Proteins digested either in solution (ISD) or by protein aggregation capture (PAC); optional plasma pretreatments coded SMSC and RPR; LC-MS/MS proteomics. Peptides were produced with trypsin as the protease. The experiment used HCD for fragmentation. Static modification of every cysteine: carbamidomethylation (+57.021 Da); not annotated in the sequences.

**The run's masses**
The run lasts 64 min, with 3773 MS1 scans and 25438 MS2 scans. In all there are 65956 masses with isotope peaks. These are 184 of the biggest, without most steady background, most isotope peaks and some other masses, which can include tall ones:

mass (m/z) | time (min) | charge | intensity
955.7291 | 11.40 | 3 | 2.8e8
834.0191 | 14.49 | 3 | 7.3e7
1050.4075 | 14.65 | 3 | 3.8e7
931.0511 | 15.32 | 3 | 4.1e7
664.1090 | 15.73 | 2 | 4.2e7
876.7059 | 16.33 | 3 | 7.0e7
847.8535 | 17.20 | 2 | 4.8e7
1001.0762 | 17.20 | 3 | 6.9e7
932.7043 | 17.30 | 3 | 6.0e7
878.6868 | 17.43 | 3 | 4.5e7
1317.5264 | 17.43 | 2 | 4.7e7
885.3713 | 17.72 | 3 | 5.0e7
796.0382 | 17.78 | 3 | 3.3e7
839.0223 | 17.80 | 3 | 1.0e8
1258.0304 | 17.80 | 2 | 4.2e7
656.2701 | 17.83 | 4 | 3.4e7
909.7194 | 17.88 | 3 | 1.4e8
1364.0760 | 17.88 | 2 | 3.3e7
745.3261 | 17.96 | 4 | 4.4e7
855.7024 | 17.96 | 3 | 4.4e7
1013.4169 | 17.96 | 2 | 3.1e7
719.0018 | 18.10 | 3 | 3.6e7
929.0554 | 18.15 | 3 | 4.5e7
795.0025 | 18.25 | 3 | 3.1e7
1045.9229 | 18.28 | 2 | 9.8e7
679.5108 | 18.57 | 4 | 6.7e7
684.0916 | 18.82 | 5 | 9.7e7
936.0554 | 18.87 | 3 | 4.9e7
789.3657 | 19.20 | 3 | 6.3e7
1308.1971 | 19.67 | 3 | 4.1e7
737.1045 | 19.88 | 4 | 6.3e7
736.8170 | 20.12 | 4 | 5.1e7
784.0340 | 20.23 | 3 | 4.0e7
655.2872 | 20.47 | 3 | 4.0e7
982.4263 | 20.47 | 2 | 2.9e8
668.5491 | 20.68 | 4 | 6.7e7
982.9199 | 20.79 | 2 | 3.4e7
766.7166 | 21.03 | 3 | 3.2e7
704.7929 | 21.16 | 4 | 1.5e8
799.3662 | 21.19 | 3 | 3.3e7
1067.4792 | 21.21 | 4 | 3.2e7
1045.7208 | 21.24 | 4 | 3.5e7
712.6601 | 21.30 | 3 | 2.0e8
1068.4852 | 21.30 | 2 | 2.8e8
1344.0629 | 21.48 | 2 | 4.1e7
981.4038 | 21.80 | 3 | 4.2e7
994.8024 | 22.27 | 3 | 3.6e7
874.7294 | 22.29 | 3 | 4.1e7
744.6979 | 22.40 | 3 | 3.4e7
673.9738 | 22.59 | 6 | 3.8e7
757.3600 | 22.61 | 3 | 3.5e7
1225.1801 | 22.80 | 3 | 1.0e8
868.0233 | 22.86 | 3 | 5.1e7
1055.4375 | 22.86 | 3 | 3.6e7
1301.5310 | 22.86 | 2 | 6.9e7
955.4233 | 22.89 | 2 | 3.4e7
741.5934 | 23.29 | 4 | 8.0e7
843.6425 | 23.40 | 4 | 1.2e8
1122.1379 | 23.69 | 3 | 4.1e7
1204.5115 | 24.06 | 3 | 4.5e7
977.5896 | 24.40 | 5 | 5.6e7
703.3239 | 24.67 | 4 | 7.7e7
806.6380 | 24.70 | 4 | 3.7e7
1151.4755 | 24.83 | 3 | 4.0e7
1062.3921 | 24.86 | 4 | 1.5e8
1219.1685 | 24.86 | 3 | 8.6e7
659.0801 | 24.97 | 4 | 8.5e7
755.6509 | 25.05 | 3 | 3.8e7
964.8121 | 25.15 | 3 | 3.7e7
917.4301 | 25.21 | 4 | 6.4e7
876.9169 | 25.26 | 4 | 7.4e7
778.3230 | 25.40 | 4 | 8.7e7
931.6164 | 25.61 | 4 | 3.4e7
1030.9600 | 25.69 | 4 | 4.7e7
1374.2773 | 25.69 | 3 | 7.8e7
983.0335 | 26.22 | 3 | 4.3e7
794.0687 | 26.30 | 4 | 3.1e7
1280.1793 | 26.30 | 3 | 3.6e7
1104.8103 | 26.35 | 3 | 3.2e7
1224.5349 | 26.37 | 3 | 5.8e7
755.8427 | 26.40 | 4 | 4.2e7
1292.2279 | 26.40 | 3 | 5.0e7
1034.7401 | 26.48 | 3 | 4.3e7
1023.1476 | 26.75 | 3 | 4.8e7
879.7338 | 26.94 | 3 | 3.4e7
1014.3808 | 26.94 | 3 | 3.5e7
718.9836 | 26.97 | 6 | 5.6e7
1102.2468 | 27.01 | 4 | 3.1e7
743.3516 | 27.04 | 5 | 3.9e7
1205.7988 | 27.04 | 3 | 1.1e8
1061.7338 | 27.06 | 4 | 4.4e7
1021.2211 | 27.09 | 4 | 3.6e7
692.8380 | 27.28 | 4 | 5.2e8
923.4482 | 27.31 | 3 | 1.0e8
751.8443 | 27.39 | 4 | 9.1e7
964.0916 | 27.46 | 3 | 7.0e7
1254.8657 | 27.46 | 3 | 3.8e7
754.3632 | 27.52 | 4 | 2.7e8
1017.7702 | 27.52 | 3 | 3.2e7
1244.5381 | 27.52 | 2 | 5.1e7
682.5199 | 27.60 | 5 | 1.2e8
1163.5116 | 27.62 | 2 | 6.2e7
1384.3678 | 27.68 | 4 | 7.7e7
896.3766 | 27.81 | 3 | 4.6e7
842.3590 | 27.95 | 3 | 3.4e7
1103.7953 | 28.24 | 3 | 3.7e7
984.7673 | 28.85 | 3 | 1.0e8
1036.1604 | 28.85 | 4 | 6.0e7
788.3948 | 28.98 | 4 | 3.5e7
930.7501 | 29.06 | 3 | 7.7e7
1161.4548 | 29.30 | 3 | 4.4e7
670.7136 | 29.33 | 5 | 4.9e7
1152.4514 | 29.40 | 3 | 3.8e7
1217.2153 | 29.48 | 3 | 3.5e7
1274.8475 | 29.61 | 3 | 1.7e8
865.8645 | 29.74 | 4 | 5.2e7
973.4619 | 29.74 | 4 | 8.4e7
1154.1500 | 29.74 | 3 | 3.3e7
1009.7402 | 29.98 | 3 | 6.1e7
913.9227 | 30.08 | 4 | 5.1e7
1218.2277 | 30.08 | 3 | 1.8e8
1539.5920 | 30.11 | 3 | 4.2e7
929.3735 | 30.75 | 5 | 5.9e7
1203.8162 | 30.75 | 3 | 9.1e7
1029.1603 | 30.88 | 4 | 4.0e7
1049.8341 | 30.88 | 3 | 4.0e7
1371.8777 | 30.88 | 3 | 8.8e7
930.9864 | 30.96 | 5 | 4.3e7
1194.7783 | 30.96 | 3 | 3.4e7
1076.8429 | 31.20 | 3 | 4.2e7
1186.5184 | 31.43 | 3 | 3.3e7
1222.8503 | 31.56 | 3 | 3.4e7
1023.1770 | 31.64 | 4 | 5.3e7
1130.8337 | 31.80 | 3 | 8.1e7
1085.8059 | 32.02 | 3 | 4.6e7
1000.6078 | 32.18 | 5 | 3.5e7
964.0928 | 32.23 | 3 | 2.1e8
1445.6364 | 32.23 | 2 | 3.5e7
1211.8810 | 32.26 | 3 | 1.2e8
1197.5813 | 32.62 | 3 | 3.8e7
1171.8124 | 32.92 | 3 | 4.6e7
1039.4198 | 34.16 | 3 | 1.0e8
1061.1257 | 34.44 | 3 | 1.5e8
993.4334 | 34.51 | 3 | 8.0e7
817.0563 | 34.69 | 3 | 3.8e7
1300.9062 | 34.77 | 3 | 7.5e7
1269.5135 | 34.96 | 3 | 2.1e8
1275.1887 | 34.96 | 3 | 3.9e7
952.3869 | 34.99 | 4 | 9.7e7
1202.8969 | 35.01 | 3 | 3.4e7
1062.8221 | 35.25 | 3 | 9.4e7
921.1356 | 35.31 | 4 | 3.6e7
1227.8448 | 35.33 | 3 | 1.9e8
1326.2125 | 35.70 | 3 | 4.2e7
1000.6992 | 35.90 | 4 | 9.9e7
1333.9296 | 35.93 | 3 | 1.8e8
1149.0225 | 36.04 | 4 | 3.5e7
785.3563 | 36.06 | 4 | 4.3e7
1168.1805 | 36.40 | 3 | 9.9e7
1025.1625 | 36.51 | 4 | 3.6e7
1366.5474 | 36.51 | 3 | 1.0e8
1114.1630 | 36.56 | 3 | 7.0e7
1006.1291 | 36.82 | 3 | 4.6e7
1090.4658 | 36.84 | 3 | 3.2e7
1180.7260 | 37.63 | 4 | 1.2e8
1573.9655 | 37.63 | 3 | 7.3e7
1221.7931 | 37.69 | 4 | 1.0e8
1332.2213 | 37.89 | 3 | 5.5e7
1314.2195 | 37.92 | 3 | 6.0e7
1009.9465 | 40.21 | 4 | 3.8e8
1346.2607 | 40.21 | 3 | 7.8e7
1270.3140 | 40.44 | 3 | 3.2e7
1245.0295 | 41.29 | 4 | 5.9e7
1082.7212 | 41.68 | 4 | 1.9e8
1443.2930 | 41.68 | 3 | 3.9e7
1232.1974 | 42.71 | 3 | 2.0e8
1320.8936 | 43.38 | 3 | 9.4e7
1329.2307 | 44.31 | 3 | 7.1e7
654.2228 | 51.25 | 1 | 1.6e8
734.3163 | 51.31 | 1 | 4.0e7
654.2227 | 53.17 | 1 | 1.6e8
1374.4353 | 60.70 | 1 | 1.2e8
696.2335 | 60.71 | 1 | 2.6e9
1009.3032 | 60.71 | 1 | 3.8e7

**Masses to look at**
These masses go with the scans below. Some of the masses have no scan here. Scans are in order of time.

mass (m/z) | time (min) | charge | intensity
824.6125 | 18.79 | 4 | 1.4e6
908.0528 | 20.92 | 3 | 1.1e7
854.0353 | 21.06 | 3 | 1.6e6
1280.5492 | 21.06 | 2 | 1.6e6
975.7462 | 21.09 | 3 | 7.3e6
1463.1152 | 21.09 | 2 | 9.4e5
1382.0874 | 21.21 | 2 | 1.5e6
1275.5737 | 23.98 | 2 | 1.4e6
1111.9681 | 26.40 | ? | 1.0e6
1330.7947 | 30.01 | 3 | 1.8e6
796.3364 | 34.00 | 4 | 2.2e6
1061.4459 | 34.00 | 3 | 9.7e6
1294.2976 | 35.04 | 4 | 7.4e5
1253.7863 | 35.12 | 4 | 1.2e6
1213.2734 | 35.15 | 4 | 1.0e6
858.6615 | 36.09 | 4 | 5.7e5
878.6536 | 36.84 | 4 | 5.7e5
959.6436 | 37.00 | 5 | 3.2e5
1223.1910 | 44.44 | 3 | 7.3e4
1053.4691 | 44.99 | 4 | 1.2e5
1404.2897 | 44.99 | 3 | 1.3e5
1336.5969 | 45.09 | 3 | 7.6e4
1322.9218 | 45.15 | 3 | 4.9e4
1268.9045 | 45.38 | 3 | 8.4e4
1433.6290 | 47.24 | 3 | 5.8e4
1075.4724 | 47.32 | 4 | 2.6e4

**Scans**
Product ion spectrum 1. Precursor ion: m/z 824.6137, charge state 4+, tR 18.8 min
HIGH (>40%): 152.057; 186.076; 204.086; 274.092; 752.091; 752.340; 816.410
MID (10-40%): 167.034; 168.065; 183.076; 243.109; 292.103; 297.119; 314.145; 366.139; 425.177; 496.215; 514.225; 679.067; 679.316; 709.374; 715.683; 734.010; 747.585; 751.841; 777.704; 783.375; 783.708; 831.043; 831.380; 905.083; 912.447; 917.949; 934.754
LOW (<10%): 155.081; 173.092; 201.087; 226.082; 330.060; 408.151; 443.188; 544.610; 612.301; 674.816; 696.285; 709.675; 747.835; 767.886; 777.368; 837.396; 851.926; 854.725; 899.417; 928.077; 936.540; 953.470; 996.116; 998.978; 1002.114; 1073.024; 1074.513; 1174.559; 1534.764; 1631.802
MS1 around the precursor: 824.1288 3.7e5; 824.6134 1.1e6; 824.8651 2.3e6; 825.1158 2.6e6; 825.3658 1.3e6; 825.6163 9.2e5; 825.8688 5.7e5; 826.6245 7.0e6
Peptide call: unknown

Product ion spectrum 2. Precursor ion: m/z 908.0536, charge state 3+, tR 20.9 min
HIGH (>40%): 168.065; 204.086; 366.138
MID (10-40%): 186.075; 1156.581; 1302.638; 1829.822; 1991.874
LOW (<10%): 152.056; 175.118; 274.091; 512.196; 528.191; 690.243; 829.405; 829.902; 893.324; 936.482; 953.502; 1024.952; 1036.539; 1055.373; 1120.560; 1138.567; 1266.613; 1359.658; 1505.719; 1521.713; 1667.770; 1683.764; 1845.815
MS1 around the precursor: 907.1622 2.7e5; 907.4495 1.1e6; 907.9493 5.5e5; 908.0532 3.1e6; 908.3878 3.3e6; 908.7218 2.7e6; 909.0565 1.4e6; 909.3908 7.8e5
Peptide call: none found

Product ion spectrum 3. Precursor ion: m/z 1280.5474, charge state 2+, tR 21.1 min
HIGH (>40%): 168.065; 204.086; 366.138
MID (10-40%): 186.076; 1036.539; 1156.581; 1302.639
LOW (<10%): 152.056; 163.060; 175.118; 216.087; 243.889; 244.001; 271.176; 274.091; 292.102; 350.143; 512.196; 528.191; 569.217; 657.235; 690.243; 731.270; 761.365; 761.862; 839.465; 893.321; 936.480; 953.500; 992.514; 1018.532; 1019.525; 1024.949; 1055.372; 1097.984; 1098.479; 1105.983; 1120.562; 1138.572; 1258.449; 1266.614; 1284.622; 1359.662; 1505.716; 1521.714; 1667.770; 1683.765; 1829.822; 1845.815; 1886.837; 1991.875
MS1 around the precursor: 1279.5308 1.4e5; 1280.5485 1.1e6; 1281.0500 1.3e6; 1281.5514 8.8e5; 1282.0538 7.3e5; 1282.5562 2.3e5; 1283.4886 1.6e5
Peptide call: NTTSYVLR, glycosylated (about 1607 Da of glycan, composition uncertain) [0.90]
Fragment ions: ox HexNAc-2H2O = 168.065 | y1 = 175.118 | ox HexNAc-H2O = 186.076 | ox HexNAc = 204.086 | y2-NH3 = 271.176 | ox HexHexNAc = 366.138 | ox HexHexNAcFuc = 512.196 | ox Hex2HexNAc = 528.191 | Y3^2+ = 761.365 | Y3^2+ isotope = 761.862 | y7 = 839.465 | Y0 = 953.500 | Y1 = 1156.581 | Y1+Fuc = 1302.639 | Y2 = 1359.662 | Y2+Fuc = 1505.716 | Y3 = 1521.714 | Y4 = 1683.765 | Y5 = 1845.815

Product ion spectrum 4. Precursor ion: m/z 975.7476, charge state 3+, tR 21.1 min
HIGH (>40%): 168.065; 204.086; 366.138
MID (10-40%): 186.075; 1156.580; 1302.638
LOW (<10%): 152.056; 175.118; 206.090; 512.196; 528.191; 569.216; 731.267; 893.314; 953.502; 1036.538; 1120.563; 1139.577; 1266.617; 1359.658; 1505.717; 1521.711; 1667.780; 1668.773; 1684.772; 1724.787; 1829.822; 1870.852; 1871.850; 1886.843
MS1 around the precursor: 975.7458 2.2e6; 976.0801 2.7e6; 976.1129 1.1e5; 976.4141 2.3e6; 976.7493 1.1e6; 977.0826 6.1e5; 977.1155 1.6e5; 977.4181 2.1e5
Peptide call: no reliable match

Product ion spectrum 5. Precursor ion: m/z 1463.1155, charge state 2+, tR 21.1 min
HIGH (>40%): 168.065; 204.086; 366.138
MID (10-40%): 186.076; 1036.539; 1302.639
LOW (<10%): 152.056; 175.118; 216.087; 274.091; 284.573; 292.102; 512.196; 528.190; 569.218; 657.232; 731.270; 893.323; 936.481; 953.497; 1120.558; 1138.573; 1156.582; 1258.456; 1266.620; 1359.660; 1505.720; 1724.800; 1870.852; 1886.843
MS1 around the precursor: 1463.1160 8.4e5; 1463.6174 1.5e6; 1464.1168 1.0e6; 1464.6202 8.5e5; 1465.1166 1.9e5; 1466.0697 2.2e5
Peptide call: no peptide assigned

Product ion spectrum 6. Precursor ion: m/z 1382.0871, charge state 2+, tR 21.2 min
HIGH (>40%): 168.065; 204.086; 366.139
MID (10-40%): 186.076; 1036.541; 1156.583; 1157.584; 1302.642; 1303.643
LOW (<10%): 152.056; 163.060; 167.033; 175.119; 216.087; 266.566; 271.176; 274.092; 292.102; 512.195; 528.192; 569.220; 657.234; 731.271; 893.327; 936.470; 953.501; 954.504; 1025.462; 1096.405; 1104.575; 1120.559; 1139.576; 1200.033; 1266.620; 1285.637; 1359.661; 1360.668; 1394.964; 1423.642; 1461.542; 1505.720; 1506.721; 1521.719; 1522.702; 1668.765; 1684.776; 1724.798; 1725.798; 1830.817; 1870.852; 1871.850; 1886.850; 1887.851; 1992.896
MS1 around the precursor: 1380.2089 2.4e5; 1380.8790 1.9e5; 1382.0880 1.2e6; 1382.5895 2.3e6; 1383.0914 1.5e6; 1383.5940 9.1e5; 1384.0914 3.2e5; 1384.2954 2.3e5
Peptide call: none found

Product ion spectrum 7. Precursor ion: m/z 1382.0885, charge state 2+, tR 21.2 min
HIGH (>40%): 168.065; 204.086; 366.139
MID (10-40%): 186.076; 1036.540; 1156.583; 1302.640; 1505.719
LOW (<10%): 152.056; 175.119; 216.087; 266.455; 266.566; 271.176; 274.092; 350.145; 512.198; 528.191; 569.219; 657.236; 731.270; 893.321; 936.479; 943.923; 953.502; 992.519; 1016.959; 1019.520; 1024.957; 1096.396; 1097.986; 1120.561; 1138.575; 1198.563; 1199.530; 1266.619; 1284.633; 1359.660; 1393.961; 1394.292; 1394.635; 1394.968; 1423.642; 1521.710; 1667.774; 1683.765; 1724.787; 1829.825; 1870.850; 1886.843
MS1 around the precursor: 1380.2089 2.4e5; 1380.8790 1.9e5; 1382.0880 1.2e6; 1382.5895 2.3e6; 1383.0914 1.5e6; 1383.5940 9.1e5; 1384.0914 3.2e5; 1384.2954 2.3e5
Peptide call: none found

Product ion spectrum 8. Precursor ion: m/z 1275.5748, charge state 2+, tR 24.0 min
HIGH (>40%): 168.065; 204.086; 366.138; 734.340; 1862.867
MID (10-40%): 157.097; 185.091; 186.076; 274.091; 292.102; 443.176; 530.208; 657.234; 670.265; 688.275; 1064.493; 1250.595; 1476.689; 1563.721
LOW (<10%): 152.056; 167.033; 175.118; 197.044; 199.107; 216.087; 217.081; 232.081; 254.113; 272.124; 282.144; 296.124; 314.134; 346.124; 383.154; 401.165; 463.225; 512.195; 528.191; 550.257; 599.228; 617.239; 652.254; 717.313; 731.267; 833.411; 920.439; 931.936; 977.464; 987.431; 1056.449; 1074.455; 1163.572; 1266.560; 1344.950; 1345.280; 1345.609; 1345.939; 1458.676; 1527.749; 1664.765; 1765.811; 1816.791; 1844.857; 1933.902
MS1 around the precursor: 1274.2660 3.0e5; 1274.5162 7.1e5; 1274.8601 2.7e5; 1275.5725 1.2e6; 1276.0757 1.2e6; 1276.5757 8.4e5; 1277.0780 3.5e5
Peptide call: SPSEESAPTTSPESVSGSVPSSGSSGR [0.99]
Fragment ions: a2 = 157.097 | y1 = 175.118 | b2 = 185.091 | PT internal = 199.107 | SE internal = 217.081 | b3-H2O = 254.113 | b3 = 272.124 | PSE-H2O internal = 296.124 | PSE internal = 314.134 | SEE internal = 346.124 | b4-H2O = 383.154 | b4 = 401.165 | PSEE internal = 443.176 | y5 = 463.225 | b5-H2O = 512.195 | b5 = 530.208 | y6 = 550.257 | b6-H2O = 599.228 | b6 = 617.239 | b7-H2O = 670.265 | b7 = 688.275 | y8-NH3 = 717.313 | y8 = 734.340 | y9 = 833.411 | y10 = 920.439 | y20^2+ = 931.936 | y11 = 977.464 | b10 = 987.431 | b11-H2O = 1056.449 | y12 = 1064.493 | b11 = 1074.455 | y13 = 1163.572 | y14 = 1250.595 | precursor-H2O^2+ = 1266.560 | y16-H2O = 1458.676 | y16 = 1476.689 | y17 = 1563.721 | y18 = 1664.765 | y19 = 1765.811 | b19 = 1816.791 | y20-H2O = 1844.857 | y20 = 1862.867 | y21 = 1933.902

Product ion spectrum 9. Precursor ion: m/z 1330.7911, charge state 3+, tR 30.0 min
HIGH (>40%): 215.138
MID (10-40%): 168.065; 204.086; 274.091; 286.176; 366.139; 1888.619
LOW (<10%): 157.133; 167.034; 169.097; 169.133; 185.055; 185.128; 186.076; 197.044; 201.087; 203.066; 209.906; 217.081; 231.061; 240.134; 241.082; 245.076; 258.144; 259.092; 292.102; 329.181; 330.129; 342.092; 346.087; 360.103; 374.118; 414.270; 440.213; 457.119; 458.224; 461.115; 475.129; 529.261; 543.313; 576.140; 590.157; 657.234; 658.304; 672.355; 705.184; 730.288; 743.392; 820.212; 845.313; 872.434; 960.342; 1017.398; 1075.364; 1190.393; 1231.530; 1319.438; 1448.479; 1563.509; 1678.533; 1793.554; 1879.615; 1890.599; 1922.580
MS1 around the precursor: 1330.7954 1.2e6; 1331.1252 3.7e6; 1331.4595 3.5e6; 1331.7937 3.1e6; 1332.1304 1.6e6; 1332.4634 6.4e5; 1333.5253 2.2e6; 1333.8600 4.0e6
Peptide call: LAADEDDDDDDEEDDDEDDDDDDFDDEEAEEKAPV [0.99]
Fragment ions: a2 = 157.133 | AP internal = 169.097 | b2 = 185.128 | EA internal = 201.087 | DD-CO internal = 203.066 | y2 = 215.138 | DE-CO internal = 217.081 | DD internal = 231.061 | EK-H2O internal = 240.134 | EE-H2O internal = 241.082 | DE internal = 245.076 | EK internal = 258.144 | EE internal = 259.092 | y3 = 286.176 | EKA internal = 329.181 | EEA internal = 330.129 | DED-H2O internal = 342.092 | DDD internal = 346.087 | DED internal = 360.103 | DEE internal = 374.118 | y4 = 414.270 | AEEK internal = 458.224 | DDDD internal = 461.115 | DEDD internal = 475.129 | y5 = 543.313 | y6 = 672.355 | b7 = 730.288 | y7 = 743.392 | b8 = 845.313 | y8 = 872.434 | b9 = 960.342 | b10 = 1075.364 | b11 = 1190.393 | y11 = 1231.530 | b12 = 1319.438 | b13 = 1448.479 | b14 = 1563.509 | b15 = 1678.533 | b16 = 1793.554 | b33-H2O^2+ = 1879.615 | b33^2+ = 1888.619

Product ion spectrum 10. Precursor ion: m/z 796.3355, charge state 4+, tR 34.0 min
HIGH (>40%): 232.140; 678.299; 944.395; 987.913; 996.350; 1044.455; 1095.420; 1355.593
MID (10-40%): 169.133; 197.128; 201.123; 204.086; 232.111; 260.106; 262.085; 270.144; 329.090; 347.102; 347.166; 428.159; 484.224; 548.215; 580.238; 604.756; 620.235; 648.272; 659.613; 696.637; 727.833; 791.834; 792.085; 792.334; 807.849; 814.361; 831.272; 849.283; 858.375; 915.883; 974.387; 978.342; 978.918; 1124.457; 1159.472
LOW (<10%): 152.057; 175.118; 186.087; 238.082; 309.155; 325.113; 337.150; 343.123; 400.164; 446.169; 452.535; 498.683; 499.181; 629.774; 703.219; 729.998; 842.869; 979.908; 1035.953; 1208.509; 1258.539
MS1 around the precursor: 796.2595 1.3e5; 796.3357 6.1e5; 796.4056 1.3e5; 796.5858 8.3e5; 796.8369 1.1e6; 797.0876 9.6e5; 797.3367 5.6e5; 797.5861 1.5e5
Peptide call: EGCVCDAGFVLSGDTCVPVGQCGCLHDGR [0.99]
Fragment ions: VP-CO internal = 169.133 | y1 = 175.118 | GQ internal = 186.087 | VP internal = 197.128 | LS internal = 201.123 | CV-CO internal = 232.111 | y2 = 232.140 | CV internal = 260.106 | TC internal = 262.085 | b3-H2O = 329.090 | b3 = 347.102 | y3 = 347.166 | b4-H2O = 428.159 | b4 = 446.169 | y12^3+ = 452.535 | y4 = 484.224 | y10^2+ = 580.238 | y11^2+ = 629.774 | y12^2+ = 678.299 | y19^3+ = 696.637 | b6-H2O = 703.219 | y13^2+ = 727.833 | precursor-H2O^4+ = 791.834 | precursor-H2O^4+ isotope = 792.085 | precursor-H2O^4+ 2nd isotope = 792.334 | y14^2+ = 807.849 | y7 = 814.361 | b8-H2O = 831.272 | b8 = 849.283 | y15^2+ = 858.375 | y16^2+ = 915.883 | y17^2+ = 944.395 | y8 = 974.387 | b9-H2O = 978.342 | y18^2+ = 987.913 | b9 = 996.350 | y19^2+ = 1044.455 | b10 = 1095.420 | y10 = 1159.472 | b11 = 1208.509 | y11 = 1258.539 | y12 = 1355.593

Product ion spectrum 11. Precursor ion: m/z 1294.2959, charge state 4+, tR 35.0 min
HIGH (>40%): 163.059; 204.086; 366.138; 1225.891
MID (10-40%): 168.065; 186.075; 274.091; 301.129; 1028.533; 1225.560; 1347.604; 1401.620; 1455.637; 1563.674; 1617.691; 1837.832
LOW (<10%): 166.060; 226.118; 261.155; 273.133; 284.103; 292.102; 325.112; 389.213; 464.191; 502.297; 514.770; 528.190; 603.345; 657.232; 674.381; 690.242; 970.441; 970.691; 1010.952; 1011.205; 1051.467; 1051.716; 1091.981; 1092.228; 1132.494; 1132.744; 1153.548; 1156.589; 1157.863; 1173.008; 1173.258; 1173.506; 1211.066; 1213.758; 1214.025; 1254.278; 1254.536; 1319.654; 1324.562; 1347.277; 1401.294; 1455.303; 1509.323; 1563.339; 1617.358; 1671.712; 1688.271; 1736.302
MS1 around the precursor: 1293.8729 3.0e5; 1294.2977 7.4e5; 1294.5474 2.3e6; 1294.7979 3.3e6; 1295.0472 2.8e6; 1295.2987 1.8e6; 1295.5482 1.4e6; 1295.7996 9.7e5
Peptide call: YHYNCSLLDGTQLFTSHDYGAPQEATLGANK carrying about 1703 Da of N-glycan of unsettled composition [0.90]
Fragment ions: ox HexNAc-2H2O = 168.065 | ox HexNAc-H2O = 186.075 | ox HexNAc = 204.086 | PQ internal = 226.118 | y2 = 261.155 | a2 = 273.133 | b2 = 301.129 | ox HexHexNAc = 366.138 | y4 = 389.213 | b3 = 464.191 | y5 = 502.297 | y10^2+ = 514.770 | ox Hex2HexNAc = 528.190 | y6 = 603.345 | y7 = 674.381 | b17-NH3^2+ = 1010.952 | y10 = 1028.533 | b8 = 1051.467 | y22^2+ = 1153.548 | y12 = 1156.589 | Y0^3+ = 1157.863 | y23^2+ = 1211.066 | b21-NH3^2+ = 1214.025 | Y1^3+ = 1225.560 | Y1^3+ isotope = 1225.891 | y13 = 1319.654 | b11 = 1324.562 | Y3^3+ = 1347.277 | Y3^3+ isotope = 1347.604 | Y4^3+ = 1401.294 | Y4^3+ isotope = 1401.620 | Y5^3+ = 1455.303 | Y5^3+ isotope = 1455.637 | Y0^2+ = 1736.302 | Y1^2+ = 1837.832

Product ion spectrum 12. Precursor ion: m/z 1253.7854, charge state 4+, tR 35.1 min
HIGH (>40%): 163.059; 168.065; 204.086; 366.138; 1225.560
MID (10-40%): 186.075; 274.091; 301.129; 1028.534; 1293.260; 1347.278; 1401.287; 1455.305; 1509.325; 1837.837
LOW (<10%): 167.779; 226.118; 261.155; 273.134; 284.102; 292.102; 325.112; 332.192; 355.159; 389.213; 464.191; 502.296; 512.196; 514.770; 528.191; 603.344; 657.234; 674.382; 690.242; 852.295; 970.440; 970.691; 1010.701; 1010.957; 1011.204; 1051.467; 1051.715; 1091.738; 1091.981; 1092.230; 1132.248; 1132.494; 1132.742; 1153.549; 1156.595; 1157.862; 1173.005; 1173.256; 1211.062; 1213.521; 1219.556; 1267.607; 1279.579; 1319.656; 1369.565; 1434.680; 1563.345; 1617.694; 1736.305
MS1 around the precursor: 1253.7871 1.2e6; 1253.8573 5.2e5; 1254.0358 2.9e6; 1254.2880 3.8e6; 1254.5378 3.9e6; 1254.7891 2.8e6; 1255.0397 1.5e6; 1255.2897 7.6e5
Peptide call: YHYNCSLLDGTQLFTSHDYGAPQEATLGANK, glycosylated (about 1541 Da of glycan, composition uncertain) [0.90]
Fragment ions: ox HexNAc-2H2O = 168.065 | ox HexNAc-H2O = 186.075 | ox HexNAc = 204.086 | PQ internal = 226.118 | y2 = 261.155 | a2 = 273.134 | b2 = 301.129 | y3 = 332.192 | PQE internal = 355.159 | ox HexHexNAc = 366.138 | y4 = 389.213 | b3 = 464.191 | y5 = 502.296 | y10^2+ = 514.770 | ox Hex2HexNAc = 528.191 | y6 = 603.344 | y7 = 674.382 | Y3^4+ = 1010.701 | Y3^4+ isotope = 1010.957 | Y3^4+ 2nd isotope = 1011.204 | y10 = 1028.534 | b8 = 1051.467 | Y5^4+ = 1091.738 | Y5^4+ isotope = 1091.981 | Y5^4+ 2nd isotope = 1092.230 | y22^2+ = 1153.549 | y12 = 1156.595 | Y0^3+ = 1157.862 | y23^2+ = 1211.062 | b21-H2O^2+ = 1213.521 | Y1^3+ = 1225.560 | y24^2+ = 1267.607 | Y2^3+ = 1293.260 | y13 = 1319.656 | Y3^3+ = 1347.278 | Y4^3+ = 1401.287 | y14 = 1434.680 | Y5^3+ = 1455.305 | Y0^2+ = 1736.305 | Y1^2+ = 1837.837

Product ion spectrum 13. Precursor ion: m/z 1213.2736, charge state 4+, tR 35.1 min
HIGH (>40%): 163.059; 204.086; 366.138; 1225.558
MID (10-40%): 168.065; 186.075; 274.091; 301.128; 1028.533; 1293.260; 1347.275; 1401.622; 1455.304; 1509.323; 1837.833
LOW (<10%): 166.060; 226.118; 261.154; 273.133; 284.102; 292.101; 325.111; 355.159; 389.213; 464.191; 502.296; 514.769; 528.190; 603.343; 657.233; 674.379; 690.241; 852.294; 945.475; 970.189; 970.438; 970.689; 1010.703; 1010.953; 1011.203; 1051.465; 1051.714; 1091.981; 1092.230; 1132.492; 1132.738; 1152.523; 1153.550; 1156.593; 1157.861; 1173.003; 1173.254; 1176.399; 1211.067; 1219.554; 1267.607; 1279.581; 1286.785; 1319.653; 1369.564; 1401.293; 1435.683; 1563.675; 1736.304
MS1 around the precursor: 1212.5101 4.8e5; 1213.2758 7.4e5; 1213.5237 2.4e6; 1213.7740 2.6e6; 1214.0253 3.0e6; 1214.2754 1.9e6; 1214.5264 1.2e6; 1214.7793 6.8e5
Peptide call: YHYNCSLLDGTQLFTSHDYGAPQEATLGANK, glycosylated (about 1378 Da of glycan, composition uncertain) [0.90]
Fragment ions: ox HexNAc-2H2O = 168.065 | ox HexNAc-H2O = 186.075 | ox HexNAc = 204.086 | PQ internal = 226.118 | y2 = 261.154 | a2 = 273.133 | b2 = 301.128 | PQE internal = 355.159 | ox HexHexNAc = 366.138 | y4 = 389.213 | b3 = 464.191 | y5 = 502.296 | y10^2+ = 514.769 | ox Hex2HexNAc = 528.190 | y6 = 603.343 | y7 = 674.379 | Y2^4+ = 970.189 | Y2^4+ isotope = 970.438 | Y2^4+ 2nd isotope = 970.689 | Y3^4+ = 1010.703 | Y3^4+ isotope = 1010.953 | Y3^4+ 2nd isotope = 1011.203 | y10 = 1028.533 | b8 = 1051.465 | y22^2+ = 1153.550 | y12 = 1156.593 | Y0^3+ = 1157.861 | y23^2+ = 1211.067 | Y1^3+ = 1225.558 | y24^2+ = 1267.607 | Y2^3+ = 1293.260 | y13 = 1319.653 | Y3^3+ = 1347.275 | Y4^3+ = 1401.293 | Y4^3+ isotope = 1401.622 | Y5^3+ = 1455.304 | Y0^2+ = 1736.304 | Y1^2+ = 1837.833

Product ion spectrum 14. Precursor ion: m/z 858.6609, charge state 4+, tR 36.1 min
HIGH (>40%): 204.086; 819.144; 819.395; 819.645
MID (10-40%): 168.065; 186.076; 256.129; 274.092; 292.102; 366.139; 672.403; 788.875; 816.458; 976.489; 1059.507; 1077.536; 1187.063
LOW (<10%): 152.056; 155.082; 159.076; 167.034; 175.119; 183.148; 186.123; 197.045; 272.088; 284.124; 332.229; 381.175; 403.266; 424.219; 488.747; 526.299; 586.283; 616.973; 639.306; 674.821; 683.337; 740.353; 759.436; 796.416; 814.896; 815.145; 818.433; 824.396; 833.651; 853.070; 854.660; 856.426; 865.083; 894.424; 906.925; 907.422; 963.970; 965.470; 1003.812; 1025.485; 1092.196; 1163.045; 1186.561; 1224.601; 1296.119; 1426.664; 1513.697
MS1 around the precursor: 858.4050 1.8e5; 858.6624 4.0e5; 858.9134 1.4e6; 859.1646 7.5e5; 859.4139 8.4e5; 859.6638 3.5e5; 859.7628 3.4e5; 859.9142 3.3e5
Peptide call: TGPPADSSKPIGPDDAIDALSSDFTCGSPTAAGKK [0.90]
Fragment ions: b2 = 159.076 | b3 = 256.129 | y3 = 332.229 | y4 = 403.266 | b5 = 424.219 | y10^2+ = 488.747 | y7 = 672.403 | y8 = 759.436 | y9 = 816.458 | y33^4+ = 819.144 | y33^4+ isotope = 819.395 | y33^4+ 2nd isotope = 819.645 | b19-H2O^2+ = 894.424 | y18^2+ = 906.925 | y18^2+ isotope = 907.422 | y10 = 976.489 | y32^3+ = 1059.507 | y11 = 1077.536 | y12 = 1224.601 | y26^2+ = 1296.119 | y14 = 1426.664 | y15 = 1513.697

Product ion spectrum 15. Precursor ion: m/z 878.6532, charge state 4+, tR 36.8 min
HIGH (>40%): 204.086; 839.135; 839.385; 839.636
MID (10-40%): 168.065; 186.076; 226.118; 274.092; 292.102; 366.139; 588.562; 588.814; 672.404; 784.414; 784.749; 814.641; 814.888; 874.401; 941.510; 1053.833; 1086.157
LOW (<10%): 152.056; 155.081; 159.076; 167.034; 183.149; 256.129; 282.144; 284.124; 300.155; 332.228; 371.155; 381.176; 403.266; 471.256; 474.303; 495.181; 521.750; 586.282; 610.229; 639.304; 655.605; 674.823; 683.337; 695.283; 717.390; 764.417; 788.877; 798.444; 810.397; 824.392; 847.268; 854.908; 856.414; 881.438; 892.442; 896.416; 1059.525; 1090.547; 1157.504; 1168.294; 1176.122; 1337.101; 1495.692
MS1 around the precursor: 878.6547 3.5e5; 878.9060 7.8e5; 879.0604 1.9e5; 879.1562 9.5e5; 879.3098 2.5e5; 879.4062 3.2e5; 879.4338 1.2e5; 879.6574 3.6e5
Compared with scan 14, this peptide measures about 79.97 Da heavier. Recurring here: that scan's b2, b3, y3, y4 and y7. Moved by the same mass, divided by the ion's charge: scan 14's y9 to 896.416, y11 to 1157.504, y32^3+ to 1086.157, y33^4+ to 839.135.
Peptide call: TGPPADSSKPIGPDDAIDALSSDFTCGS(ph)PTAAGKK [0.90]
Fragment ions: b2 = 159.076 | b3 = 256.129 | y3 = 332.228 | y4 = 403.266 | y5 = 474.303 | y7 = 672.404 | y9-H3PO4 = 798.444 | b17^2+ = 810.397 | y33^4+ = 839.135 | y33^4+ isotope = 839.385 | y33^4+ 2nd isotope = 839.636 | precursor-NH3^4+ = 874.401 | y9 = 896.416 | y11-H3PO4 = 1059.525 | y32^3+ = 1086.157 | b12-H2O = 1090.547 | y11 = 1157.504 | b27^2+ = 1337.101 | y15-H3PO4 = 1495.692

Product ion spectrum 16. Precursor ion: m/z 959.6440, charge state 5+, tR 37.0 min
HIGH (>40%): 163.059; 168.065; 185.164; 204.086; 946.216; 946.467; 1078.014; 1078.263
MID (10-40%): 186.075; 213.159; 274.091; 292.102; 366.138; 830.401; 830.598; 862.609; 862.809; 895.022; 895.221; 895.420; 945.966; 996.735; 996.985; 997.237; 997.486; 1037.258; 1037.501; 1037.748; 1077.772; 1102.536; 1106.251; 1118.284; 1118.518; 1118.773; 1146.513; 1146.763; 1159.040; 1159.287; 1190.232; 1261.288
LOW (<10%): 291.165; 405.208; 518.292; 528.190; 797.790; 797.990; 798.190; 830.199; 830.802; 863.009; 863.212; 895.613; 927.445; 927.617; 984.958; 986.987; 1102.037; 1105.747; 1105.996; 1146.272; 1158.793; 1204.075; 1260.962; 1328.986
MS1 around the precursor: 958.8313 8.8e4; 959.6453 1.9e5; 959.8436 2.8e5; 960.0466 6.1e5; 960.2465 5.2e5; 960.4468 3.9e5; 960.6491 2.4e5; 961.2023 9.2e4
Peptide call: no peptide assigned

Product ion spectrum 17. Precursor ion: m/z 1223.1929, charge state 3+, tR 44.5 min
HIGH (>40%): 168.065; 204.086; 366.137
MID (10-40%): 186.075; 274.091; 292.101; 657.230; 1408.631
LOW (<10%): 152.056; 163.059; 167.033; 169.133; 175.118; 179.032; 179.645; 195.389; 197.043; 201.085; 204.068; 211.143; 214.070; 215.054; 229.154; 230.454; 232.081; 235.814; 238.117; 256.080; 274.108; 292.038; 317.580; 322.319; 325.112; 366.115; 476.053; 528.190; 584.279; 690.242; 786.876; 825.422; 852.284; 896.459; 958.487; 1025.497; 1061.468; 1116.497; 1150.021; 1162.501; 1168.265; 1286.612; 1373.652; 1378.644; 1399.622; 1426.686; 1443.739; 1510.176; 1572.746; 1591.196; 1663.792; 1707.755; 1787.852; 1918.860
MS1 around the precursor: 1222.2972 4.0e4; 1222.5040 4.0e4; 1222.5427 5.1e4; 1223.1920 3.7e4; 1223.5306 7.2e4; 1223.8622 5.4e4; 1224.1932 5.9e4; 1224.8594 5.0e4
Peptide call: FYATNDTEVAQSNFEALQDFFR with an N-glycan of about 1054 Da, composition not settled [0.90]
Fragment ions: ox HexNAc-2H2O = 168.065 | y1 = 175.118 | ox HexNAc-H2O = 186.075 | EA internal = 201.085 | ox HexNAc = 204.086 | ox HexHexNAc = 366.137 | ox Hex2HexNAc = 528.190 | y4 = 584.279 | y13^2+ = 786.876 | y6 = 825.422 | y7 = 896.459 | y8 = 1025.497 | y19^2+ = 1116.497 | y10 = 1286.612 | y11 = 1373.652 | Y1^2+ = 1408.631 | Y2^2+ = 1510.176 | y13 = 1572.746 | Y3^2+ = 1591.196

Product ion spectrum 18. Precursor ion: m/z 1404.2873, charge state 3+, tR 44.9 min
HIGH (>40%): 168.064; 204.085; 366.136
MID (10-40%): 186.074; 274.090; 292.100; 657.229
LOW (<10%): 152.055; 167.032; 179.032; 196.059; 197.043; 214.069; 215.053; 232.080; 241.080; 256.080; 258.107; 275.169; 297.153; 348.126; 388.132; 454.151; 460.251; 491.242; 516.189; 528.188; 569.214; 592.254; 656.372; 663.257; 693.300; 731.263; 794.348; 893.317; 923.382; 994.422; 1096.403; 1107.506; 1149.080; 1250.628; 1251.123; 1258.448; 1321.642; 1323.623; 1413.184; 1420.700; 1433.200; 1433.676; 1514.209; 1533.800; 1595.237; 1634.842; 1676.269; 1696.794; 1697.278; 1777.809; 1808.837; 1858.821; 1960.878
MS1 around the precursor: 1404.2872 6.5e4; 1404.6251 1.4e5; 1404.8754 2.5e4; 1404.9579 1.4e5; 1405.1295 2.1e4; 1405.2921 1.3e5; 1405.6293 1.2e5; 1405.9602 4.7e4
Peptide call: FVN(HexNAc5Hex5NeuAc1)VTIVTILAETTSDNEK [0.90]
Fragment ions: ox HexNAc-2H2O = 168.064 | ox HexNAc-H2O = 186.074 | ox HexNAc = 204.085 | ox NeuAc-H2O = 274.090 | ox NeuAc = 292.100 | ox HexHexNAc = 366.136 | b4 = 460.251 | ox Hex2HexNAc = 528.188 | y5 = 592.254 | b6-H2O = 656.372 | ox HexHexNAcNeuAc = 657.229 | y6 = 693.300 | y7 = 794.348 | y8 = 923.382 | y9 = 994.422 | y10 = 1107.506 | Y1^2+ = 1149.080 | Y2^2+ = 1250.628 | Y2^2+ isotope = 1251.123 | y12 = 1321.642 | y13 = 1420.700 | y14 = 1533.800 | y15 = 1634.842

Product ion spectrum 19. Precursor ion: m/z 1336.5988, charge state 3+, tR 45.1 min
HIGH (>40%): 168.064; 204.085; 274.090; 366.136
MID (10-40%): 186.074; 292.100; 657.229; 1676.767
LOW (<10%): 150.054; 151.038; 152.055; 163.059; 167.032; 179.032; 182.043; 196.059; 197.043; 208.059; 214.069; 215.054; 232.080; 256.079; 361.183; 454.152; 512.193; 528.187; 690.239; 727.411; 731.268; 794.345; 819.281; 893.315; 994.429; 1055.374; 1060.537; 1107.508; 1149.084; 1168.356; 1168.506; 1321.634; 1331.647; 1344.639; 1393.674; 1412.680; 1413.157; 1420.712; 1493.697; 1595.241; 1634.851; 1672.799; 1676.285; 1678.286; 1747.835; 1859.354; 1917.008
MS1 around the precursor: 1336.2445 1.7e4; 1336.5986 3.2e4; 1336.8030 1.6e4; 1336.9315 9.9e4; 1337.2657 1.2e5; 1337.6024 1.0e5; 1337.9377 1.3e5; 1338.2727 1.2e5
Peptide call: FVNVTIVTILAETTSDNEK carrying about 1914 Da of N-glycan of unsettled composition [0.90]
Fragment ions: ox HexNAc-2H2O = 168.064 | ox HexNAc-H2O = 186.074 | ox HexNAc = 204.085 | ox NeuAc-H2O = 274.090 | ox NeuAc = 292.100 | b3 = 361.183 | ox HexHexNAc = 366.136 | ox Hex2HexNAc = 528.187 | ox HexHexNAcNeuAc = 657.229 | y7 = 794.345 | y9 = 994.429 | y10 = 1107.508 | Y1^2+ = 1149.084 | y12 = 1321.634 | Y3^2+ = 1331.647 | Y4^2+ = 1412.680 | y13 = 1420.712 | Y5^2+ = 1493.697 | y15 = 1634.851

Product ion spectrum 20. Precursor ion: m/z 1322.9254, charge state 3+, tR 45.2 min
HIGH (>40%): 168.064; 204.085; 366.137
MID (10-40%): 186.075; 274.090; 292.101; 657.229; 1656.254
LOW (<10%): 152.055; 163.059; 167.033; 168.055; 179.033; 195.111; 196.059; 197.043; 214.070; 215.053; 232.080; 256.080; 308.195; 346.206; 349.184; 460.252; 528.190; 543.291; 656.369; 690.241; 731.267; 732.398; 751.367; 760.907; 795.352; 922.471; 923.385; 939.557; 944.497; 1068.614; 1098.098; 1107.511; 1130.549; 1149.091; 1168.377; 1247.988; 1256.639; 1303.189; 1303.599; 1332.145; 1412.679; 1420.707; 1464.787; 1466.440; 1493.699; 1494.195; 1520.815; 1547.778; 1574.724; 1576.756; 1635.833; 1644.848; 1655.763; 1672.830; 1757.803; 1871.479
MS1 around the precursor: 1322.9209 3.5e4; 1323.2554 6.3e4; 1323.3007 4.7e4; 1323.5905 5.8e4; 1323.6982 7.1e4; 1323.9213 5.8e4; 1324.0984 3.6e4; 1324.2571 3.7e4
Peptide call: FVN(HexNAc3Hex6NeuAc1)VTIVTILAETTSDNEK [0.90]
Fragment ions: ox HexNAc-2H2O = 168.064 | ox HexNAc-H2O = 186.075 | ox HexNAc = 204.085 | ox NeuAc-H2O = 274.090 | ox NeuAc = 292.101 | ox HexHexNAc = 366.137 | b4 = 460.252 | ox Hex2HexNAc = 528.190 | b5-H2O = 543.291 | b6-H2O = 656.369 | ox HexHexNAcNeuAc = 657.229 | y8 = 923.385 | y10 = 1107.511 | Y1^2+ = 1149.091 | Y4^2+ = 1412.679 | y13 = 1420.707 | Y5^2+ = 1493.699 | Y5^2+ isotope = 1494.195

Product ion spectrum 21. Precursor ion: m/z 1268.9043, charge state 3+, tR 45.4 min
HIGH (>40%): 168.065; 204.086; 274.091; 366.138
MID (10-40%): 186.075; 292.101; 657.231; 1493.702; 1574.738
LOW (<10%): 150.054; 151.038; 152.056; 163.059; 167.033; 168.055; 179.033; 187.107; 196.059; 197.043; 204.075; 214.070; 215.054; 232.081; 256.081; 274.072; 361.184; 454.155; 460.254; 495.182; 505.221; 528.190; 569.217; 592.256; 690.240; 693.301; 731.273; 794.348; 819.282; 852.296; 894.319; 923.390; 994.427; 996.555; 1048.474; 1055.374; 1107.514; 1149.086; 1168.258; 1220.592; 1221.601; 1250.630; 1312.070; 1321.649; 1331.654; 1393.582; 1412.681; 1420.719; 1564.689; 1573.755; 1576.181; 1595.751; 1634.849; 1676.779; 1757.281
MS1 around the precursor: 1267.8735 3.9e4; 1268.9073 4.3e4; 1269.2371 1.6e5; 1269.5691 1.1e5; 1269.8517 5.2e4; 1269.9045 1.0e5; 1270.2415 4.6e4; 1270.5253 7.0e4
Peptide call: FVN(HexNAc3Hex5NeuAc1)VTIVTILAETTSDNEK [0.90]
Fragment ions: ox HexNAc-2H2O = 168.065 | ox HexNAc-H2O = 186.075 | ox HexNAc = 204.086 | ox NeuAc-H2O = 274.091 | ox NeuAc = 292.101 | b3 = 361.184 | ox HexHexNAc = 366.138 | b4 = 460.254 | y4 = 505.221 | ox Hex2HexNAc = 528.190 | y5 = 592.256 | ox HexHexNAcNeuAc = 657.231 | y6 = 693.301 | y7 = 794.348 | y8 = 923.390 | y9 = 994.427 | y10 = 1107.514 | Y1^2+ = 1149.086 | y11 = 1220.592 | y11 isotope = 1221.601 | Y2^2+ = 1250.630 | y12 = 1321.649 | Y3^2+ = 1331.654 | Y4^2+ = 1412.681 | y13 = 1420.719 | Y5^2+ = 1493.702 | y15 = 1634.849

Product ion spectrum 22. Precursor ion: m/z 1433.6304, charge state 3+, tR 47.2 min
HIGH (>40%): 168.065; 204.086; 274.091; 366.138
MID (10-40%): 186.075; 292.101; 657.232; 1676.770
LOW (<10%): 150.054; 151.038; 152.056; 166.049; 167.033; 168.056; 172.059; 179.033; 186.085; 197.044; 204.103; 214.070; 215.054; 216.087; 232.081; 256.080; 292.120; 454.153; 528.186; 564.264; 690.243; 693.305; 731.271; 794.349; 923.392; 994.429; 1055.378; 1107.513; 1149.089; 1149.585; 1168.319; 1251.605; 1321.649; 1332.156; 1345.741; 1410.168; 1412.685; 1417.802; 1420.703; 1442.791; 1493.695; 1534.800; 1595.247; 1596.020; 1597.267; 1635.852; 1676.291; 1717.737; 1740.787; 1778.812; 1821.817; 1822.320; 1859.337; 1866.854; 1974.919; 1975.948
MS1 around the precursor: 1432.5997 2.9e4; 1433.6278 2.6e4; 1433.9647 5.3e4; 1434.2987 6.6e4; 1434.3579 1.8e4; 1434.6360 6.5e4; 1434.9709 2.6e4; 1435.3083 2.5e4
Peptide call: FVN(HexNAc4Hex5NeuAc2)VTIVTILAETTSDNEK [0.90]
Fragment ions: ox HexNAc-2H2O = 168.065 | ox HexNAc-H2O = 186.075 | ox HexNAc = 204.086 | ox NeuAc-H2O = 274.091 | ox NeuAc = 292.101 | ox HexHexNAc = 366.138 | ox Hex2HexNAc = 528.186 | ox HexHexNAcNeuAc = 657.232 | y6 = 693.305 | y7 = 794.349 | y8 = 923.392 | y9 = 994.429 | y10 = 1107.513 | Y1^2+ = 1149.089 | Y1^2+ isotope = 1149.585 | y12 = 1321.649 | Y4^2+ = 1412.685 | y13 = 1420.703 | Y5^2+ = 1493.695

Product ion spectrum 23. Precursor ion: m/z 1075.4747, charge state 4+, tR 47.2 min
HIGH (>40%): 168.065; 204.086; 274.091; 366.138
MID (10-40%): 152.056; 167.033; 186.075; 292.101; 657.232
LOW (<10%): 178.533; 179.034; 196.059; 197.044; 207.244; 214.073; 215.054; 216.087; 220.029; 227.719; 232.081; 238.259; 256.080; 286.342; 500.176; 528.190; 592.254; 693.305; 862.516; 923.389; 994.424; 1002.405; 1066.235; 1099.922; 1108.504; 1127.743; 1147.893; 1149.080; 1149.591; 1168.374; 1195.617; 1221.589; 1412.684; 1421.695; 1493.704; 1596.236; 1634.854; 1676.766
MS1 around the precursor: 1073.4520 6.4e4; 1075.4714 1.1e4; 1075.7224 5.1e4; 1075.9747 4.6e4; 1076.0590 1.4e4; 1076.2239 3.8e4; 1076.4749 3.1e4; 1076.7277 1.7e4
Peptide call: FVN(HexNAc4Hex5NeuAc2)VTIVTILAETTSDNEK [0.90]
Fragment ions: ox HexNAc-2H2O = 168.065 | ox HexNAc-H2O = 186.075 | ox HexNAc = 204.086 | ox NeuAc-H2O = 274.091 | ox NeuAc = 292.101 | ox HexHexNAc = 366.138 | ox Hex2HexNAc = 528.190 | y5 = 592.254 | ox HexHexNAcNeuAc = 657.232 | y6 = 693.305 | y8 = 923.389 | y9 = 994.424 | Y1^2+ = 1149.080 | Y1^2+ isotope = 1149.591 | Y4^2+ = 1412.684 | Y5^2+ = 1493.704 | y15 = 1634.854

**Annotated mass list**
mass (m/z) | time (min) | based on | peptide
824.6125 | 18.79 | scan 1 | not assigned
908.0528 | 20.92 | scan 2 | not assigned
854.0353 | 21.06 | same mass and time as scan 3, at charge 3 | NTTSYVLR with an N-glycan of about 1607 Da, composition not settled
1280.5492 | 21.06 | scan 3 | NTTSYVLR plus an N-glycan near 1607 Da; its composition is open
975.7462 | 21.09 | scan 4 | not assigned
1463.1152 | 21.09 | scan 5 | not assigned
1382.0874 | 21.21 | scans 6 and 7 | not assigned
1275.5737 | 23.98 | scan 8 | SPSEESAPTTSPESVSGSVPSSGSSGR
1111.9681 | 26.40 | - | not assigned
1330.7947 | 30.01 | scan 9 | LAADEDDDDDDEEDDDEDDDDDDFDDEEAEEKAPV
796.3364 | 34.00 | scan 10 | EGCVCDAGFVLSGDTCVPVGQCGCLHDGR
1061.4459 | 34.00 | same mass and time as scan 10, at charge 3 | EGCVCDAGFVLSGDTCVPVGQCGCLHDGR
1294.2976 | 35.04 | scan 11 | YHYNCSLLDGTQLFTSHDYGAPQEATLGANK with an N-glycan of about 1703 Da, composition not settled
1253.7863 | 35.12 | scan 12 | YHYNCSLLDGTQLFTSHDYGAPQEATLGANK carrying about 1541 Da of N-glycan of unsettled composition
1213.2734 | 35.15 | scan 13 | YHYNCSLLDGTQLFTSHDYGAPQEATLGANK with an N-glycan of about 1378 Da, composition not settled
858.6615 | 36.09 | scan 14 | TGPPADSSKPIGPDDAIDALSSDFTCGSPTAAGKK
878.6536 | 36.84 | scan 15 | TGPPADSSKPIGPDDAIDALSSDFTCGS(ph)PTAAGKK
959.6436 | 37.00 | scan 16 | not assigned
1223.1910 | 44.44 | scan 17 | FYATNDTEVAQSNFEALQDFFR with an N-glycan of about 1054 Da, composition not settled
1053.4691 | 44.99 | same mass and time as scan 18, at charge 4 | FVN(HexNAc5Hex5NeuAc1)VTIVTILAETTSDNEK
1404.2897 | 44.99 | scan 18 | FVN(HexNAc5Hex5NeuAc1)VTIVTILAETTSDNEK
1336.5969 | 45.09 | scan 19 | FVNVTIVTILAETTSDNEK plus an N-glycan near 1914 Da; its composition is open
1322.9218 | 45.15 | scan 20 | FVN(HexNAc3Hex6NeuAc1)VTIVTILAETTSDNEK
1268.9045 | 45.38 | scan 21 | FVN(HexNAc3Hex5NeuAc1)VTIVTILAETTSDNEK
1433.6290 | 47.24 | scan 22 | FVN(HexNAc4Hex5NeuAc2)VTIVTILAETTSDNEK
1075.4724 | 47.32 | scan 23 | FVN(HexNAc4Hex5NeuAc2)VTIVTILAETTSDNEK